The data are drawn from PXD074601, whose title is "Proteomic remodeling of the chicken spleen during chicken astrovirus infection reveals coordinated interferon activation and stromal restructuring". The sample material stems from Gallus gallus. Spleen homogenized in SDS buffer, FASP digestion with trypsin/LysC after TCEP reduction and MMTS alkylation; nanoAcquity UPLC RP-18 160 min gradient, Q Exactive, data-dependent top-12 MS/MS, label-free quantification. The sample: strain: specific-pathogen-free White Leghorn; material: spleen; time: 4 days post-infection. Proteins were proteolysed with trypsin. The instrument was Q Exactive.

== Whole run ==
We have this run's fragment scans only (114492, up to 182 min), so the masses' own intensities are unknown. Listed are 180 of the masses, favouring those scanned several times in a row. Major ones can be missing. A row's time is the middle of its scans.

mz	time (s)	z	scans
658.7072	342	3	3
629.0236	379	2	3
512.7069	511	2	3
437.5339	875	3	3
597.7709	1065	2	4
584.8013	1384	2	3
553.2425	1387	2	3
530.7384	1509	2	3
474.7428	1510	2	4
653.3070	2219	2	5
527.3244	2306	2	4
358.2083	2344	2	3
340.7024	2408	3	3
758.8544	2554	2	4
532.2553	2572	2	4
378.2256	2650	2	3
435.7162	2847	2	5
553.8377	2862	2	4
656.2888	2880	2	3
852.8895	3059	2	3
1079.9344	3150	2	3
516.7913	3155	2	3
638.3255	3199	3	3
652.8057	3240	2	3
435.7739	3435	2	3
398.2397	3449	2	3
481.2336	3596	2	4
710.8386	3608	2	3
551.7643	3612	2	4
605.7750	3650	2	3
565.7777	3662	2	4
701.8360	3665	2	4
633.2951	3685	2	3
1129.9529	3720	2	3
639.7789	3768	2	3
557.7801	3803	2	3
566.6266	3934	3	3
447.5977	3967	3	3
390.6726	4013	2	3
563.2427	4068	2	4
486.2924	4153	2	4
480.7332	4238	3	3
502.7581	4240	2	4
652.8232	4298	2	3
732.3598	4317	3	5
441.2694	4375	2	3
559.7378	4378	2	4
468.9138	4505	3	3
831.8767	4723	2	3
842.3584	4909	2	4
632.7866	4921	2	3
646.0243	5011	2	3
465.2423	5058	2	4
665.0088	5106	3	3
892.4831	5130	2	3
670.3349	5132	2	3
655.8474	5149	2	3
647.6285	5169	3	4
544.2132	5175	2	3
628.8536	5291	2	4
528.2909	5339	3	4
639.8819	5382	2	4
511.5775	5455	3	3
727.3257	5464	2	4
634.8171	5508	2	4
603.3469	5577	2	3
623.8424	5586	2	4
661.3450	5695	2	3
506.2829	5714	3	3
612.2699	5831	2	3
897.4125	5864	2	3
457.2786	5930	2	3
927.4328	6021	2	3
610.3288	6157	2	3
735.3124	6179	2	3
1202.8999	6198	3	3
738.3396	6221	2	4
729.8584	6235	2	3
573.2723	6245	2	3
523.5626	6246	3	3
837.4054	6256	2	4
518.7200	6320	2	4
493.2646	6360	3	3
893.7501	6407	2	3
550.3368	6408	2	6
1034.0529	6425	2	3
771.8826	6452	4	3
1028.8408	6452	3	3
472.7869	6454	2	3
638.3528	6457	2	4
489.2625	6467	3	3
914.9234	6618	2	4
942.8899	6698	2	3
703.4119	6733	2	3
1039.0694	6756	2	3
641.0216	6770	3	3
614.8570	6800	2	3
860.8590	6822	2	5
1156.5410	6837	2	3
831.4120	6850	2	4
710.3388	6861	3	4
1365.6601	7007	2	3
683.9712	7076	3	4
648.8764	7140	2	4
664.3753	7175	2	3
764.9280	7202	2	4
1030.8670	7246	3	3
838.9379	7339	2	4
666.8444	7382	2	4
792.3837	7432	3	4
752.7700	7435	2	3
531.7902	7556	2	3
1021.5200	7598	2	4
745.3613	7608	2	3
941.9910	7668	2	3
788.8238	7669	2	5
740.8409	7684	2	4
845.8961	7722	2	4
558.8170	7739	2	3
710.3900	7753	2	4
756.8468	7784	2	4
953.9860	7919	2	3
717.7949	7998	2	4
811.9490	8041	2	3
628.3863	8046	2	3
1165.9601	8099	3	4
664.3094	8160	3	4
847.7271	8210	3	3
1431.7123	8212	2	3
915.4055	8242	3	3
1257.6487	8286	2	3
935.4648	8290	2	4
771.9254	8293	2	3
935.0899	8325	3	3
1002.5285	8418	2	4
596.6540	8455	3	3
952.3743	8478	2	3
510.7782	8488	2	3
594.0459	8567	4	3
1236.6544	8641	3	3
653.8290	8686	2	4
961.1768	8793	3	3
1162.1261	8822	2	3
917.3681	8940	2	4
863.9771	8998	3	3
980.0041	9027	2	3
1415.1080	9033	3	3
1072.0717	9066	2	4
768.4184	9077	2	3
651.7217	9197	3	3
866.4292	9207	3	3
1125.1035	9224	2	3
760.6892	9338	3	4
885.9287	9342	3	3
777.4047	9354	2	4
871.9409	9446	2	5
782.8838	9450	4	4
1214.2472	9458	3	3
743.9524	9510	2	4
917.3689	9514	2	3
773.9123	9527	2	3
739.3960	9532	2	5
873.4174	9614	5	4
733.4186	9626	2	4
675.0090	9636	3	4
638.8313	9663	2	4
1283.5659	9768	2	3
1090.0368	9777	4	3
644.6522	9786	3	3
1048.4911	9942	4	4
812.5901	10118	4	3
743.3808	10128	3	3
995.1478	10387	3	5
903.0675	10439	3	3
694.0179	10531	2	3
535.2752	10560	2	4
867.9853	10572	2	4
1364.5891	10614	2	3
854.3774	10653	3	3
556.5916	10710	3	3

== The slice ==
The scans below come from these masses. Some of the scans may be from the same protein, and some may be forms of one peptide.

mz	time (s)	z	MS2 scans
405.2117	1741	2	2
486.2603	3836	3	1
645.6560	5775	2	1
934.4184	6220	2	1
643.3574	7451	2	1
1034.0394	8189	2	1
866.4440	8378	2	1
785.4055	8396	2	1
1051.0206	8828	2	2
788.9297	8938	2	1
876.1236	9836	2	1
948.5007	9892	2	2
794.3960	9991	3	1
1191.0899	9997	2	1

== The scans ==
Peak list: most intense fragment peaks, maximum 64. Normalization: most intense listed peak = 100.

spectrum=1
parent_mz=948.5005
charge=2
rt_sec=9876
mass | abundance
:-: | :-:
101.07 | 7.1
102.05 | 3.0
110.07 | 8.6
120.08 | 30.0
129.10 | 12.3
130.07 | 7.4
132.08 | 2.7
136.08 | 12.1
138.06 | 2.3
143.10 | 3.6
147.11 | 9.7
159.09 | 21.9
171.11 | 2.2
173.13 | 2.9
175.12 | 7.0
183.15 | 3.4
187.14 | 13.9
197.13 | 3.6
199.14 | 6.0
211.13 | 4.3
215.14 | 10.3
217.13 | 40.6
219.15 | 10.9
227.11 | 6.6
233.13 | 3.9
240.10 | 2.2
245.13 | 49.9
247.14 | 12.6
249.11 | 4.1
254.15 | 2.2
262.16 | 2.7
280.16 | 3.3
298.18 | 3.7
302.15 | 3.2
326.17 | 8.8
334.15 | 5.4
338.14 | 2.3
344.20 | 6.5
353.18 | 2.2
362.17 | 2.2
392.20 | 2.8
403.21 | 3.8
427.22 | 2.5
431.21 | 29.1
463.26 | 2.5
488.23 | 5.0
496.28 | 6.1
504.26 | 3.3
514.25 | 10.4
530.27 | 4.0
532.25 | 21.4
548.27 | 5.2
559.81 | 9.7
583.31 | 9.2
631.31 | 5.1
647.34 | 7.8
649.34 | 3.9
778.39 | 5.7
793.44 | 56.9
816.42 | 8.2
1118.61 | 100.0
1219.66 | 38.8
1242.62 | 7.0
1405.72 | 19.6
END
Putative peptide: VFPFWTPEVPLSSYVK
Posterior probability: 99%
Runners-up: none found
Protein: Tetratricopeptide repeat protein 38 (TTC38L, A0A8V1A0G9)
Fragment assignments: {"immonium F": 120.08, "y1-H2O": 129.10, "immonium Y": 136.08, "y1": 147.11, "immonium W": 159.09, "internal VP": 197.13, "internal FP-CO": 217.13, "a2": 219.15, "internal FP": 245.13, "internal PLS-H2O": 280.16, "internal PLS": 298.18, "internal PEV": 326.17, "internal FW": 334.15, "b3": 344.20, "internal FPF": 392.20, "internal TPEV": 427.22, "internal PFW": 431.21, "y4": 496.28, "internal PFWT": 532.25, "internal PLSSY": 548.27, "y10^2": 559.81, "y5": 583.31, "internal PLSSYV": 647.34, "b6": 778.39, "y7": 793.44, "y14-H2O^2": 816.42, "y10": 1118.61, "y11": 1219.66, "y12": 1405.72}

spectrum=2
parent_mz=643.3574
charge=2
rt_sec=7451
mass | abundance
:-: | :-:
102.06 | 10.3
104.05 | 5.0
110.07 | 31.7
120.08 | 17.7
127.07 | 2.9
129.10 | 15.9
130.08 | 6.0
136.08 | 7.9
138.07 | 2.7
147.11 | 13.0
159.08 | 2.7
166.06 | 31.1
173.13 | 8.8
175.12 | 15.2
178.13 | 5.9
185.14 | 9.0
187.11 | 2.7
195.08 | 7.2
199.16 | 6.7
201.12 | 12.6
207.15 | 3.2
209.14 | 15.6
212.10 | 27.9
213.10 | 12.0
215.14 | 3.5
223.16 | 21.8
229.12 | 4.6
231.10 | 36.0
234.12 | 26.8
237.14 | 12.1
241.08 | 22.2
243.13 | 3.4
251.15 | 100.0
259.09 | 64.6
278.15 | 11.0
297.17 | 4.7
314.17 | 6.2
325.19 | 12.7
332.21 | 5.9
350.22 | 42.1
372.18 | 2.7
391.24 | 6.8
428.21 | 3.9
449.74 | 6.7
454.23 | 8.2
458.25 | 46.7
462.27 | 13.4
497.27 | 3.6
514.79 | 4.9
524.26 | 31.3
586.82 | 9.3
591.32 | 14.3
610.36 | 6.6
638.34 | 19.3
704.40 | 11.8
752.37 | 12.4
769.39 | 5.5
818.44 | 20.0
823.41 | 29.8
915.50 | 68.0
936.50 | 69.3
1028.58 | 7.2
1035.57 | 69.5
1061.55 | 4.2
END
Putative peptide: LHVLALDMFAR
Posterior probability: 99%
Runners-up: none found
Protein: Tetratricopeptide repeat protein 38 (TTC38L, A0A8V1A0G9)
Fragment assignments: {"immonium M": 104.05, "immonium H": 110.07, "immonium F": 120.08, "y1": 175.12, "internal HV-CO": 209.14, "a2": 223.16, "internal HV": 237.14, "b2": 251.15, "b3-H2O": 332.21, "b3": 350.22, "y4": 524.26, "y10^2": 586.82, "y6": 752.37, "y7": 823.41, "y8": 936.50, "y9": 1035.57}
Looks chimeric with: EELPNIEALMK/2 at m/z 643.84, with y1 147.11, b2 259.09, y2 278.15, b3 372.18, y3 391.24, y4 462.27, y5 591.32, y6 704.40, y7 818.44, y8 915.50, y9 1028.58

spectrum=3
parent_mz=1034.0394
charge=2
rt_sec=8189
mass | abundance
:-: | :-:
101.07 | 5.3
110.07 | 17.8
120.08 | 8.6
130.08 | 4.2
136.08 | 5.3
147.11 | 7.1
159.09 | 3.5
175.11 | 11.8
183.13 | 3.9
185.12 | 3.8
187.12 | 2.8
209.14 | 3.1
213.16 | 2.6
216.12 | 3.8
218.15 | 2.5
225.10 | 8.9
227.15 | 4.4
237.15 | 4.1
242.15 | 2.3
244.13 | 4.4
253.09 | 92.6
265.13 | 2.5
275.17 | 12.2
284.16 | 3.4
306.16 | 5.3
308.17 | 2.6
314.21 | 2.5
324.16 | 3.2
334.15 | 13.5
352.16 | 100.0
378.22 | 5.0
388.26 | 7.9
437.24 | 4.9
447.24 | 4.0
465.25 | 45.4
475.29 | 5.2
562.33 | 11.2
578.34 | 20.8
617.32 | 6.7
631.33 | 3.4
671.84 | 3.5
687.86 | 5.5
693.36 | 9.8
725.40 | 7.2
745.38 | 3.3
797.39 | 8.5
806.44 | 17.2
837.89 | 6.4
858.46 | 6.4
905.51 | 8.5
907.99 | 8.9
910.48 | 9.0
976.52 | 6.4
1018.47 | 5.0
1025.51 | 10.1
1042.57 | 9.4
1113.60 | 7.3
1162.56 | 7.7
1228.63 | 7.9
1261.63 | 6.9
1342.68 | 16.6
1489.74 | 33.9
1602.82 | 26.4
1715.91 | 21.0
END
Putative peptide: DHVLLFNDAHVLMSSLGAK
Posterior probability: 99%
Runners-up: none found
Protein: Tetratricopeptide repeat protein 38 (TTC38L, A0A8V1A0G9)
Fragment assignments: {"immonium H": 110.07, "immonium F": 120.08, "y1": 147.11, "internal VL": 213.16, "y2": 218.15, "a2": 225.10, "internal LGA": 242.15, "b2": 253.09, "y3": 275.17, "internal AHV": 308.17, "a3": 324.16, "b3-H2O": 334.15, "b3": 352.16, "y4": 388.26, "b4-H2O": 447.24, "b4": 465.25, "y5": 475.29, "y6": 562.33, "b5": 578.34, "b11^2": 631.33, "y13^2": 671.84, "b12^2": 687.86, "y7": 693.36, "b6": 725.40, "y14^2": 745.38, "y8": 806.44, "y16^2": 858.46, "y9": 905.51, "y17^2": 907.99, "y18^2": 976.52, "b9": 1025.51, "y10": 1042.57, "y11": 1113.60, "b10": 1162.56, "y12": 1228.63, "b11": 1261.63, "y13": 1342.68, "y14": 1489.74, "y15": 1602.82, "y16": 1715.91}

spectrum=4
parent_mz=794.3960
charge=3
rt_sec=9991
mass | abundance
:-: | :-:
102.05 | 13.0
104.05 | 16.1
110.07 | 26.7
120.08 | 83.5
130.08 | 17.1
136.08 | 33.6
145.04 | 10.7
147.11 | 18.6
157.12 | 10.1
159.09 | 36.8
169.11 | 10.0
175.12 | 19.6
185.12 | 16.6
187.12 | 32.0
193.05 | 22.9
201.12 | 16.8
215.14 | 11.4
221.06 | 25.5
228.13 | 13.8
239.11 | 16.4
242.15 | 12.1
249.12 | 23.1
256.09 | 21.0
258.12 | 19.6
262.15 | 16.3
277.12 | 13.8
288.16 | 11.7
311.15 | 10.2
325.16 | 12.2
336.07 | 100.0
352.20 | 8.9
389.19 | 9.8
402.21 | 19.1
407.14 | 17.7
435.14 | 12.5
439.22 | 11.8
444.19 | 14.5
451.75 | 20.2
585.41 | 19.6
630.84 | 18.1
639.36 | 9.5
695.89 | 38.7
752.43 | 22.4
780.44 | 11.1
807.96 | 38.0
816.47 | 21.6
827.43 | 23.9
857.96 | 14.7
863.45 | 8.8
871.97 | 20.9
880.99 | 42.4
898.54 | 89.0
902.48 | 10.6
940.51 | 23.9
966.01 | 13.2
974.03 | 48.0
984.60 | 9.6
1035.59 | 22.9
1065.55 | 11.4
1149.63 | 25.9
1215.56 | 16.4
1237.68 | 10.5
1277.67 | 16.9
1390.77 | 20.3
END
Putative peptide: AC[Methylthio]DVWEQILQNHPTDLLALR
Posterior probability: 99%
Runners-up: none found
Protein: a variant or close relative of Tetratricopeptide repeat protein 38 (TTC38L, A0A8V1A0G9)
Fragment assignments: {"immonium E": 102.05, "immonium H": 110.07, "immonium W": 159.09, "y1": 175.12, "a2": 193.05, "b3": 336.07, "a4": 407.14, "b4": 435.14, "internal WEQ": 444.19, "y5": 585.41, "y11-NH3^2": 630.84, "y11^2": 639.36, "y12^2": 695.89, "y13^2": 752.43, "y14-NH3^2": 807.96, "y14^2": 816.47, "y15^2": 880.99, "y8": 898.54, "y16^2": 974.03, "y9": 1035.59, "y10": 1149.63, "y12": 1390.77}

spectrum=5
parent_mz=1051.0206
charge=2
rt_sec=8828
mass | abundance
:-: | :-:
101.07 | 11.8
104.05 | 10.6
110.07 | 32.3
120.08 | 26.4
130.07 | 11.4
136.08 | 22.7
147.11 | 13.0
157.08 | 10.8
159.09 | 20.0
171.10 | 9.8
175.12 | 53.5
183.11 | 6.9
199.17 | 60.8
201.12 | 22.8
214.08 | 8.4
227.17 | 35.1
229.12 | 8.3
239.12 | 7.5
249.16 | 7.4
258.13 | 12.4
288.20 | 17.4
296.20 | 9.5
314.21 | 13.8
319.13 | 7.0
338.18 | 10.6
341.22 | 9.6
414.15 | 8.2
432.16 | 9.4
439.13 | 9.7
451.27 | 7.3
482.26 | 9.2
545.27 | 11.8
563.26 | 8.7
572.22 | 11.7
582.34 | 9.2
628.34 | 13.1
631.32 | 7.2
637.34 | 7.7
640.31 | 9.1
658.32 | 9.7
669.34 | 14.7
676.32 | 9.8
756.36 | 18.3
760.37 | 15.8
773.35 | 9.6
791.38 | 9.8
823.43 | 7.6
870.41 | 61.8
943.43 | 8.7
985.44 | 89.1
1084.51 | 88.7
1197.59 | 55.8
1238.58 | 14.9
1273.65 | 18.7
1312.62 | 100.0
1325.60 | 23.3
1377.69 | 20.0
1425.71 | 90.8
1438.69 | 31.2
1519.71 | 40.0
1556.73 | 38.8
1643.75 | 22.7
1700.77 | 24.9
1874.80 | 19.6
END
Putative peptide: LLSSGSMLDLVDNSSMLYR
Posterior probability: 98%
Runners-up: none found
Protein: Tetratricopeptide repeat protein 38 (TTC38L, A0A8V1A0G9)
Fragment assignments: {"immonium M": 104.05, "immonium Y": 136.08, "y1": 175.12, "internal LD": 229.12, "b3-H2O": 296.20, "b3": 314.21, "internal SSGS": 319.13, "y2": 338.18, "y3": 451.27, "b7-H2O": 658.32, "y5": 669.34, "b7": 676.32, "y6": 756.36, "y7": 870.41, "y8": 985.44, "y9": 1084.51, "y10": 1197.59, "y11": 1312.62, "y12": 1425.71, "b15": 1519.71, "y13": 1556.73, "y14": 1643.75, "y15": 1700.77}

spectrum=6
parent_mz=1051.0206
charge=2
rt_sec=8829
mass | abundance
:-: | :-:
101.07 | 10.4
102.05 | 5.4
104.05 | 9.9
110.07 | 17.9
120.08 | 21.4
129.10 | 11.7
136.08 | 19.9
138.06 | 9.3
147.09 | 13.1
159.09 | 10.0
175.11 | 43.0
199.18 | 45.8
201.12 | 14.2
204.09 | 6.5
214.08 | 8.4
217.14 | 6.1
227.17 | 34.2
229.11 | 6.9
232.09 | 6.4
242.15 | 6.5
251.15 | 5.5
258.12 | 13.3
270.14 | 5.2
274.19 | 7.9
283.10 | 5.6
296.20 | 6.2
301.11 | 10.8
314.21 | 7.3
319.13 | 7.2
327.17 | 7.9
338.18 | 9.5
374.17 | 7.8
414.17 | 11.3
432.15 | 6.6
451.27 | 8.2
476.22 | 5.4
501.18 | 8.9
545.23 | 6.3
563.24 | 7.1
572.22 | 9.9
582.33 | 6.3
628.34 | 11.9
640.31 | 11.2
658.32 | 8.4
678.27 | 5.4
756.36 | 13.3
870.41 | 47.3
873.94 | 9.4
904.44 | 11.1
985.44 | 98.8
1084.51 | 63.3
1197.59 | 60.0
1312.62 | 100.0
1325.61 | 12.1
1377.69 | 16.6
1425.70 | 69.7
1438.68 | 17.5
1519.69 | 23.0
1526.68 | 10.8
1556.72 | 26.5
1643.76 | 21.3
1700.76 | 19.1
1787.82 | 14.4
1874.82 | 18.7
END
The same precursor as scan 5 and at about the same time. The peaks in common include scan 5's y6, y7, y8, y9, y10, y11, y12 and y14.
Putative peptide: LLSSGSMLDLVDNSSMLYR
Posterior probability: 99%
Runners-up: none found
Protein: Tetratricopeptide repeat protein 38 (TTC38L, A0A8V1A0G9)
Fragment assignments: {"immonium M": 104.05, "immonium Y": 136.08, "a2": 199.18, "internal SSG-H2O": 214.08, "internal SSG": 232.09, "b3-H2O": 296.20, "b3": 314.21, "internal SSGS": 319.13, "y2": 338.18, "y3": 451.27, "b7-H2O": 658.32, "y6": 756.36, "y7": 870.41, "b9": 904.44, "y8": 985.44, "y9": 1084.51, "y10": 1197.59, "y11": 1312.62, "y12": 1425.70, "y14": 1643.76, "y16": 1787.82}

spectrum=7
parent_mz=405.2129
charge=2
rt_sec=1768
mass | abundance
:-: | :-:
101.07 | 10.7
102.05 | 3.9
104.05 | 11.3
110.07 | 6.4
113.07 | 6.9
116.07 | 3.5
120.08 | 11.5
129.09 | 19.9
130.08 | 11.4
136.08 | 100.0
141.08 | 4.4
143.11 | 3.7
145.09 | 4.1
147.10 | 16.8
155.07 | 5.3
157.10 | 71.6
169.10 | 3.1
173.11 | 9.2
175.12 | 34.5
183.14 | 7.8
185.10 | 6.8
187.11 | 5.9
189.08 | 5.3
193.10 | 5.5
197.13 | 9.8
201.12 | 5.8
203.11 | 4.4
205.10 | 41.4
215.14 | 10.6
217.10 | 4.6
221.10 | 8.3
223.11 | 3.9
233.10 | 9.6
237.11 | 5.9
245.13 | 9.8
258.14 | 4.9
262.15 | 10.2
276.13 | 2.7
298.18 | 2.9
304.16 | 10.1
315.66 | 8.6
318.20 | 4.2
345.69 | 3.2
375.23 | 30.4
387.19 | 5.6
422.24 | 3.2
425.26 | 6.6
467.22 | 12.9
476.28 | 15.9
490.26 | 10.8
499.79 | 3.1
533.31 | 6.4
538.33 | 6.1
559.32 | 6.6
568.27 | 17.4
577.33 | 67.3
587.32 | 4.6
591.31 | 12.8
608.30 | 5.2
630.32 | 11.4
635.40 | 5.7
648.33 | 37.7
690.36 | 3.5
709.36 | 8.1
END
Putative peptide: TMTTLSR
Posterior probability: 99%
Runners-up: none found
Protein: Tetratricopeptide repeat protein 38 (TTC38L, A0A8V1A0G9)
Fragment assignments: {"immonium M": 104.05, "y1": 175.12, "a2": 205.10, "y2-NH3": 245.13, "y2": 262.15, "y6-H2O^2": 345.69, "y3": 375.23, "y4": 476.28, "y5-H2O": 559.32, "y5": 577.33, "y6-H2O": 690.36}

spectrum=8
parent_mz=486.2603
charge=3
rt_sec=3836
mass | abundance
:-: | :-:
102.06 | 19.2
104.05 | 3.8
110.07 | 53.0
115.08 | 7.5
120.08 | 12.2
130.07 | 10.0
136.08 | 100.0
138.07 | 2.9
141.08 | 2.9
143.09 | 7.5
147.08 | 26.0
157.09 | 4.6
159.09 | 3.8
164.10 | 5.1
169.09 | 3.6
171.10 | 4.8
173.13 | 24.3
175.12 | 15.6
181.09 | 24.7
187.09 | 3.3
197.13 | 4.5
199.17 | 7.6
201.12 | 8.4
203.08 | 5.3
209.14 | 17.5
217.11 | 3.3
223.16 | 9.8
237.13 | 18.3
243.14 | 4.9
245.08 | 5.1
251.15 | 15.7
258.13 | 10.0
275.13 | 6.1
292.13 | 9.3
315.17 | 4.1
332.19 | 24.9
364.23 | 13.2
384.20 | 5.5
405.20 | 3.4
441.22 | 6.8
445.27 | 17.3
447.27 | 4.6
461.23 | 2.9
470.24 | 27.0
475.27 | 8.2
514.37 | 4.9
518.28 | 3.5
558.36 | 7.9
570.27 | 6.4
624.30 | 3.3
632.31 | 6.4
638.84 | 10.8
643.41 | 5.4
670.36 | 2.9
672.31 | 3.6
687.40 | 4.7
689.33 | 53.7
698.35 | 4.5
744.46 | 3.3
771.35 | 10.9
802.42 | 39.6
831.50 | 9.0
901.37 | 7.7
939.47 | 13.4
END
Putative peptide: YQLIHLGGSNAQR
Posterior probability: 99%
Runners-up: none found
Protein: Tetratricopeptide repeat protein 38 (TTC38L, A0A8V1A0G9)
Fragment assignments: {"immonium H": 110.07, "immonium Y": 136.08, "y1": 175.12, "internal IH-CO": 223.16, "internal IH": 251.15, "b2": 292.13, "internal LGGS": 315.17, "internal LIH": 364.23, "y9-H2O^2": 461.23, "y9^2": 470.24, "y6": 632.31, "y12-NH3^2": 638.84, "y7-NH3": 672.31, "y7": 689.33, "y8": 802.42, "y9": 939.47}

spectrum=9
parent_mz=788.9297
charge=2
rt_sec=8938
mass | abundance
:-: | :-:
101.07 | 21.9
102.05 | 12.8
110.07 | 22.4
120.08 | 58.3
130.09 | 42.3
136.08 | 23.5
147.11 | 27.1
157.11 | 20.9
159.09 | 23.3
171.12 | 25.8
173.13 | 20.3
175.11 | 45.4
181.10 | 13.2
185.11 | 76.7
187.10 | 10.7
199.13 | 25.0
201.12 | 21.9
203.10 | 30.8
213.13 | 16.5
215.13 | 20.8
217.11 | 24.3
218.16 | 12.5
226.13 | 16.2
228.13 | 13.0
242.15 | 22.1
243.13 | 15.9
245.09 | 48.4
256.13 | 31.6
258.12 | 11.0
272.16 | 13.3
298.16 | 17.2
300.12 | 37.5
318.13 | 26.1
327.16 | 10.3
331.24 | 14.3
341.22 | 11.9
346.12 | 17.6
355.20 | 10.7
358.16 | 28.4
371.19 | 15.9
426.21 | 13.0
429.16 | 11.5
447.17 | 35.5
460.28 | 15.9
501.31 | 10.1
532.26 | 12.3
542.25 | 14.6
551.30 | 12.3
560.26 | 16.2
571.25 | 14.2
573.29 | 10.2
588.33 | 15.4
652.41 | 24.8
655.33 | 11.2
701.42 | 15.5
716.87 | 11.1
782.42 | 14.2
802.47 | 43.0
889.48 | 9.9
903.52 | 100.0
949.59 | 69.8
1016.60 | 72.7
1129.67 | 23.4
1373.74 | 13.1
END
Putative peptide: TTDELLTTLQELAK selected as M+1
Posterior probability: 99%
Runners-up: none found
Protein: Tetratricopeptide repeat protein 38 (TTC38L, A0A8V1A0G9)
Fragment assignments: {"immonium Q": 101.07, "y1-NH3": 130.09, "y1": 147.11, "b2": 203.10, "b3": 318.13, "y3": 331.24, "internal TDE": 346.12, "internal DEL": 358.16, "internal LQE": 371.19, "b4-H2O": 429.16, "b4": 447.17, "y4": 460.28, "a5": 532.26, "b5-H2O": 542.25, "b5": 560.26, "y5": 588.33, "b6-H2O": 655.33, "y6": 701.42, "y7": 802.47, "y8": 903.52, "y9": 1016.60, "y10": 1129.67}

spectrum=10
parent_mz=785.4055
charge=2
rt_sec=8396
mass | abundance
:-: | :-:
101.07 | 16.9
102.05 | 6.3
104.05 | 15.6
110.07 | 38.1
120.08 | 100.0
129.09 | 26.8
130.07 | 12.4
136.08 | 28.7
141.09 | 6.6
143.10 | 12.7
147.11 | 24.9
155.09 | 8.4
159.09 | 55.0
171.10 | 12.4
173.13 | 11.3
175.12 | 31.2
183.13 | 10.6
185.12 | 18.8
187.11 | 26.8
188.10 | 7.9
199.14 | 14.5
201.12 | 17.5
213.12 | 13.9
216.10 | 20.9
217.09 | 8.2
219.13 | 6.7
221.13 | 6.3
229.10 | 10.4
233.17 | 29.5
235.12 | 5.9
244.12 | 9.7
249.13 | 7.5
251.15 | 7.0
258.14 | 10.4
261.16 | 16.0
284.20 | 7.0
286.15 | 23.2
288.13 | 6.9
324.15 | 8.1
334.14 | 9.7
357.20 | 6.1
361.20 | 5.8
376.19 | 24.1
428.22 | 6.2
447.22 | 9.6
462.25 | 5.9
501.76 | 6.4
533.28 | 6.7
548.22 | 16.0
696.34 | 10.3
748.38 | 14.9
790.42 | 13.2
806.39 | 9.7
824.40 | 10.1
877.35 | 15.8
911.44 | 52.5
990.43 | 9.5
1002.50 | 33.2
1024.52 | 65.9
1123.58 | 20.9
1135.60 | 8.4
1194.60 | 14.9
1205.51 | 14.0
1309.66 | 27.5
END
Putative peptide: LFDAVLSQYATWR
Posterior probability: 99%
Runners-up: none found
Protein: Tetratricopeptide repeat protein 38 (TTC38L, A0A8V1A0G9)
Fragment assignments: {"immonium Q": 101.07, "immonium F": 120.08, "immonium Y": 136.08, "immonium W": 159.09, "y1": 175.12, "internal SQ": 216.10, "a2": 233.17, "b2": 261.16, "internal AVL": 284.20, "internal TW": 288.13, "internal FDA": 334.14, "y2": 361.20, "b3": 376.19, "b4": 447.22, "y3": 462.25, "y4": 533.28, "y5": 696.34, "y6-H2O": 806.39, "y6": 824.40, "y7": 911.44, "y8": 1024.52, "y9": 1123.58, "y10": 1194.60, "y11": 1309.66}

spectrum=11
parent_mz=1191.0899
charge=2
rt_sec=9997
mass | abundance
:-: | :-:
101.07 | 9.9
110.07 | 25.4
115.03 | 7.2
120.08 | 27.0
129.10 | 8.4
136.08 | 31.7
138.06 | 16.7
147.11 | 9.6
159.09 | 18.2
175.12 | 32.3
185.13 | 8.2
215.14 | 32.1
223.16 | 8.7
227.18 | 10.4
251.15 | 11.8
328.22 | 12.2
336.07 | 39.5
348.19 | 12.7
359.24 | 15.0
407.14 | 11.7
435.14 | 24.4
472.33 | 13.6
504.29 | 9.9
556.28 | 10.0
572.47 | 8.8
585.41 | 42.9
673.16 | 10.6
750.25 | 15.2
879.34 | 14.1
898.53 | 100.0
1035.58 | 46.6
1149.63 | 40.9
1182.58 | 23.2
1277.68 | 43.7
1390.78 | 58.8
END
Same neutral mass as scan 4, in a different charge state and at about the same time. Shared peaks include scan 4's b3, b4, y1, y5, y8, y9, y10 and y12.
Putative peptide: AC[Methylthio]DVWEQILQNHPTDLLALR
Posterior probability: 99%
Runners-up: none found
Protein: a variant or close relative of Tetratricopeptide repeat protein 38 (TTC38L, A0A8V1A0G9)
Fragment assignments: {"immonium Q": 101.07, "immonium H": 110.07, "immonium W": 159.09, "y1": 175.12, "internal LA": 185.13, "internal IL": 227.18, "b3": 336.07, "y3": 359.24, "a4": 407.14, "b4": 435.14, "y4": 472.33, "y5": 585.41, "b6": 750.25, "y8": 898.53, "y9": 1035.58, "y10": 1149.63, "precursor-NH3^2": 1182.58, "y11": 1277.68, "y12": 1390.78}

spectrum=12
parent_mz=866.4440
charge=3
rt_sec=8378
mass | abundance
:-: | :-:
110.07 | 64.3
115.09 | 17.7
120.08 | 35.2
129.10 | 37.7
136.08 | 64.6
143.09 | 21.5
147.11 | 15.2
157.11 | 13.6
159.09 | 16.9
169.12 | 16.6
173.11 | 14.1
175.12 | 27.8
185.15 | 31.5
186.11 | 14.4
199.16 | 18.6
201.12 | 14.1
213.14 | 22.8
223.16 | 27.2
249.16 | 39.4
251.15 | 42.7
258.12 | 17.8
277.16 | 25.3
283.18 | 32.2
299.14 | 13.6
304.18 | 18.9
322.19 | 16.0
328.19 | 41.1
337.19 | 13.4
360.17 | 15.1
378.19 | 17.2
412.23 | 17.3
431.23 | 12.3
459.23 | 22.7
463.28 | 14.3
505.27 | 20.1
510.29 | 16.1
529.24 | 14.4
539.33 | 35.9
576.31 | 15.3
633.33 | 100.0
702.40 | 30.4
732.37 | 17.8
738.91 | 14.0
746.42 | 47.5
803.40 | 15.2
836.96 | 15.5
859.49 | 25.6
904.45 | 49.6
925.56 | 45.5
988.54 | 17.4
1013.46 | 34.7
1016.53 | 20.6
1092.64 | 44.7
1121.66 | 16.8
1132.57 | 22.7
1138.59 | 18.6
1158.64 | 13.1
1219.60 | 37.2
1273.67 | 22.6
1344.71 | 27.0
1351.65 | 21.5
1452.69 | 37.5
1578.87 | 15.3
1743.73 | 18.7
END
Putative peptide: AADPNFVMGHVIAN[Deamidated]GLELIGAGSSVR selected as M+1
Posterior probability: 90%
Runners-up: none found
Protein: a variant or close relative of Tetratricopeptide repeat protein 38 (TTC38L, A0A8V1A0G9)
Fragment assignments: {"immonium H": 110.07, "a2": 115.09, "immonium F": 120.08, "y1": 175.12, "y5": 505.27, "y6": 576.31, "y7": 633.33, "y8": 746.42, "y9": 859.49, "y10": 988.54, "y12": 1158.64, "y13": 1273.67, "y14": 1344.71}

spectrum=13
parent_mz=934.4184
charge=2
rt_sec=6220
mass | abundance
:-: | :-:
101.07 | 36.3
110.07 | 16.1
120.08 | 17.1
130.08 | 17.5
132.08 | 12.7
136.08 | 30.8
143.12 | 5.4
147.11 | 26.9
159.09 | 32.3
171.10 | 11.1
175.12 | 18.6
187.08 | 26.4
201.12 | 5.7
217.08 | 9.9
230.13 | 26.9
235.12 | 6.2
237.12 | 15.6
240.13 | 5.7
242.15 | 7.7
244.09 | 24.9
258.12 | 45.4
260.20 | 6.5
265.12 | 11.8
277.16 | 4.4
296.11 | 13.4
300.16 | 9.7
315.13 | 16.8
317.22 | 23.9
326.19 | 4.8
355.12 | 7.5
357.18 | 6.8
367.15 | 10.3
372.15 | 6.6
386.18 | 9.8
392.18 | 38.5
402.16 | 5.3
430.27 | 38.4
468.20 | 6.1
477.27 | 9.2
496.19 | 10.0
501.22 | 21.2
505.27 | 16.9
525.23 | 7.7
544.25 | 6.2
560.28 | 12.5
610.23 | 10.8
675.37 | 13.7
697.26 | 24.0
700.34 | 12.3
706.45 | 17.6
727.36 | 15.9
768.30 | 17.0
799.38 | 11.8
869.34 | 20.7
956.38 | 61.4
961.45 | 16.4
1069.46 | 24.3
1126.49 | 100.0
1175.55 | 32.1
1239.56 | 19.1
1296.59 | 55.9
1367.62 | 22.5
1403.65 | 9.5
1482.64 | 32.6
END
Putative peptide: AWQDAGLGLSTASNEAC[Methylthio]K
Posterior probability: 99%
Runners-up: none found
Protein: Tetratricopeptide repeat protein 38 (TTC38L, A0A8V1A0G9)
Fragment assignments: {"immonium Q": 101.07, "immonium W": 159.09, "internal LS": 201.12, "a2": 230.13, "internal AGL": 242.15, "internal QD": 244.09, "b2": 258.12, "y2": 296.11, "internal QDA": 315.13, "internal DAGL": 357.18, "y3": 367.15, "internal QDAG": 372.15, "b3": 386.18, "internal ASNE": 402.16, "y4": 496.19, "y5": 610.23, "y6": 697.26, "y7": 768.30, "b8": 799.38, "y8": 869.34, "y9": 956.38, "y10": 1069.46, "y11": 1126.49, "y12": 1239.56, "y13": 1296.59, "y14": 1367.62, "y15": 1482.64}

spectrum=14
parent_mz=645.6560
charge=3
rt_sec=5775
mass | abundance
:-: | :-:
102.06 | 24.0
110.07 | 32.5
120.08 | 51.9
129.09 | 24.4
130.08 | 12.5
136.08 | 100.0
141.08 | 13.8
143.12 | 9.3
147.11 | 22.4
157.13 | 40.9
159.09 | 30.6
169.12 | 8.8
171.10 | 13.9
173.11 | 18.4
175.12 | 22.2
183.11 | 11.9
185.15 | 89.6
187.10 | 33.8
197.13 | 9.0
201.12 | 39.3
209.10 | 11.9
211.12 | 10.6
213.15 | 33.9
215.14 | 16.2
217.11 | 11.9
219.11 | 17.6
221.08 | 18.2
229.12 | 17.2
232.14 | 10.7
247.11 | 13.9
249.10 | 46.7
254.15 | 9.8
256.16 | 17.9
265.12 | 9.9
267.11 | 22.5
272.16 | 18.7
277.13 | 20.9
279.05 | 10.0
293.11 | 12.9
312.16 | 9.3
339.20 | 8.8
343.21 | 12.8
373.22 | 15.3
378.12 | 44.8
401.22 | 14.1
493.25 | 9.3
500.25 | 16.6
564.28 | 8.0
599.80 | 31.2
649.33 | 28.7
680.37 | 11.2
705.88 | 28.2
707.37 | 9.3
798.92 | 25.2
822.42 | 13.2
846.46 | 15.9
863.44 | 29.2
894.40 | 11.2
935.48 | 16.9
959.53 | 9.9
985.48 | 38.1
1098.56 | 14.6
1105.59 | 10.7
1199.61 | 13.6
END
Putative peptide: GEYEAALTIYDNHIAPR selected as M+2
Posterior probability: 85%
Runners-up: none found
Protein: Tetratricopeptide repeat protein 38 (TTC38L, A0A8V1A0G9)
Fragment assignments: {"immonium E": 102.06, "immonium H": 110.07, "immonium Y": 136.08, "y1": 175.12, "y3": 343.21, "y8^2": 493.25, "y7": 822.42, "y8": 985.48, "y9": 1098.56, "y10": 1199.61}

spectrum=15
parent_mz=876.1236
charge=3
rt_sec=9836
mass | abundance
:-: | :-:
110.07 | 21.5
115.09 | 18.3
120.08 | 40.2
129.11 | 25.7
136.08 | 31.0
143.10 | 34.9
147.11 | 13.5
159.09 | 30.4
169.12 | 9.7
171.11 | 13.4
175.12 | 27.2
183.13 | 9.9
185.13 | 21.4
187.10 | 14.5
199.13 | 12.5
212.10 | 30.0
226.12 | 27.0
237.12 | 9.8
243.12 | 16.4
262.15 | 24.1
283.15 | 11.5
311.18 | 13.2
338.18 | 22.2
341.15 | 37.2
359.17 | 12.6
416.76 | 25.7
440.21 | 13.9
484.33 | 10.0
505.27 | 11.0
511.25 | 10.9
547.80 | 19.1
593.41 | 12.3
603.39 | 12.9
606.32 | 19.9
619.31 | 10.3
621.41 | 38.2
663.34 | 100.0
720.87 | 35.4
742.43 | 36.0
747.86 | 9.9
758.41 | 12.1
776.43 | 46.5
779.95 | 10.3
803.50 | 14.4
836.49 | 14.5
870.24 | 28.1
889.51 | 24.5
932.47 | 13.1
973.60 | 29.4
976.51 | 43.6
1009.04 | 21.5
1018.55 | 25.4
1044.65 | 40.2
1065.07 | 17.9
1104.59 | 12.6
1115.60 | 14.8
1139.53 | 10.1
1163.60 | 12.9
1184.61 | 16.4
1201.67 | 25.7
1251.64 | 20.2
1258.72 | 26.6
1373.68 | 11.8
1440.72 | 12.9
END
Putative peptide: AADPNFVMGHVIANGLELIGTGSSVR selected as M+1
Posterior probability: 90%
Runners-up: none found
Protein: Tetratricopeptide repeat protein 38 (TTC38L, A0A8V1A0G9)
Fragment assignments: {"immonium H": 110.07, "a2": 115.09, "immonium F": 120.08, "y1": 175.12, "internal PNF": 359.17, "y5": 505.27, "y6": 606.32, "y7": 663.34, "b15^2": 747.86, "y8-H2O": 758.41, "y8": 776.43, "y9": 889.51, "y10": 1018.55, "b11": 1139.53, "y23^2": 1184.61}

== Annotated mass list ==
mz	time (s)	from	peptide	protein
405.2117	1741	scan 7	TMTTLSR	TTC38L
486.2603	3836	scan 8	YQLIHLGGSNAQR	TTC38L
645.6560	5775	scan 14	GEYEAALTIYDNHIAPR selected as M+2	TTC38L
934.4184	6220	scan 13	AWQDAGLGLSTASNEAC[Methylthio]K	TTC38L
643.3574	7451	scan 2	LHVLALDMFAR	TTC38L
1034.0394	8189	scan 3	DHVLLFNDAHVLMSSLGAK	TTC38L
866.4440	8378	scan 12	AADPNFVMGHVIAN[Deamidated]GLELIGAGSSVR selected as M+1	a variant or close relative of TTC38L
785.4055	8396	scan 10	LFDAVLSQYATWR	TTC38L
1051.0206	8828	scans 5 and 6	LLSSGSMLDLVDNSSMLYR	TTC38L
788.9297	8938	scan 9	TTDELLTTLQELAK selected as M+1	TTC38L
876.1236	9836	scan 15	AADPNFVMGHVIANGLELIGTGSSVR selected as M+1	TTC38L
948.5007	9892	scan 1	VFPFWTPEVPLSSYVK	TTC38L
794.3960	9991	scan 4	AC[Methylthio]DVWEQILQNHPTDLLALR	a variant or close relative of TTC38L
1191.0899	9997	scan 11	AC[Methylthio]DVWEQILQNHPTDLLALR	a variant or close relative of TTC38L

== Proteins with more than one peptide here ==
- Scans 1, 2, 3, 4, 5, 6, 7, 8, 9, 10, 11, 12, 13, 14 and 15: 13 peptides of Tetratricopeptide repeat protein 38 (TTC38L, A0A8V1A0G9) or of its close relatives.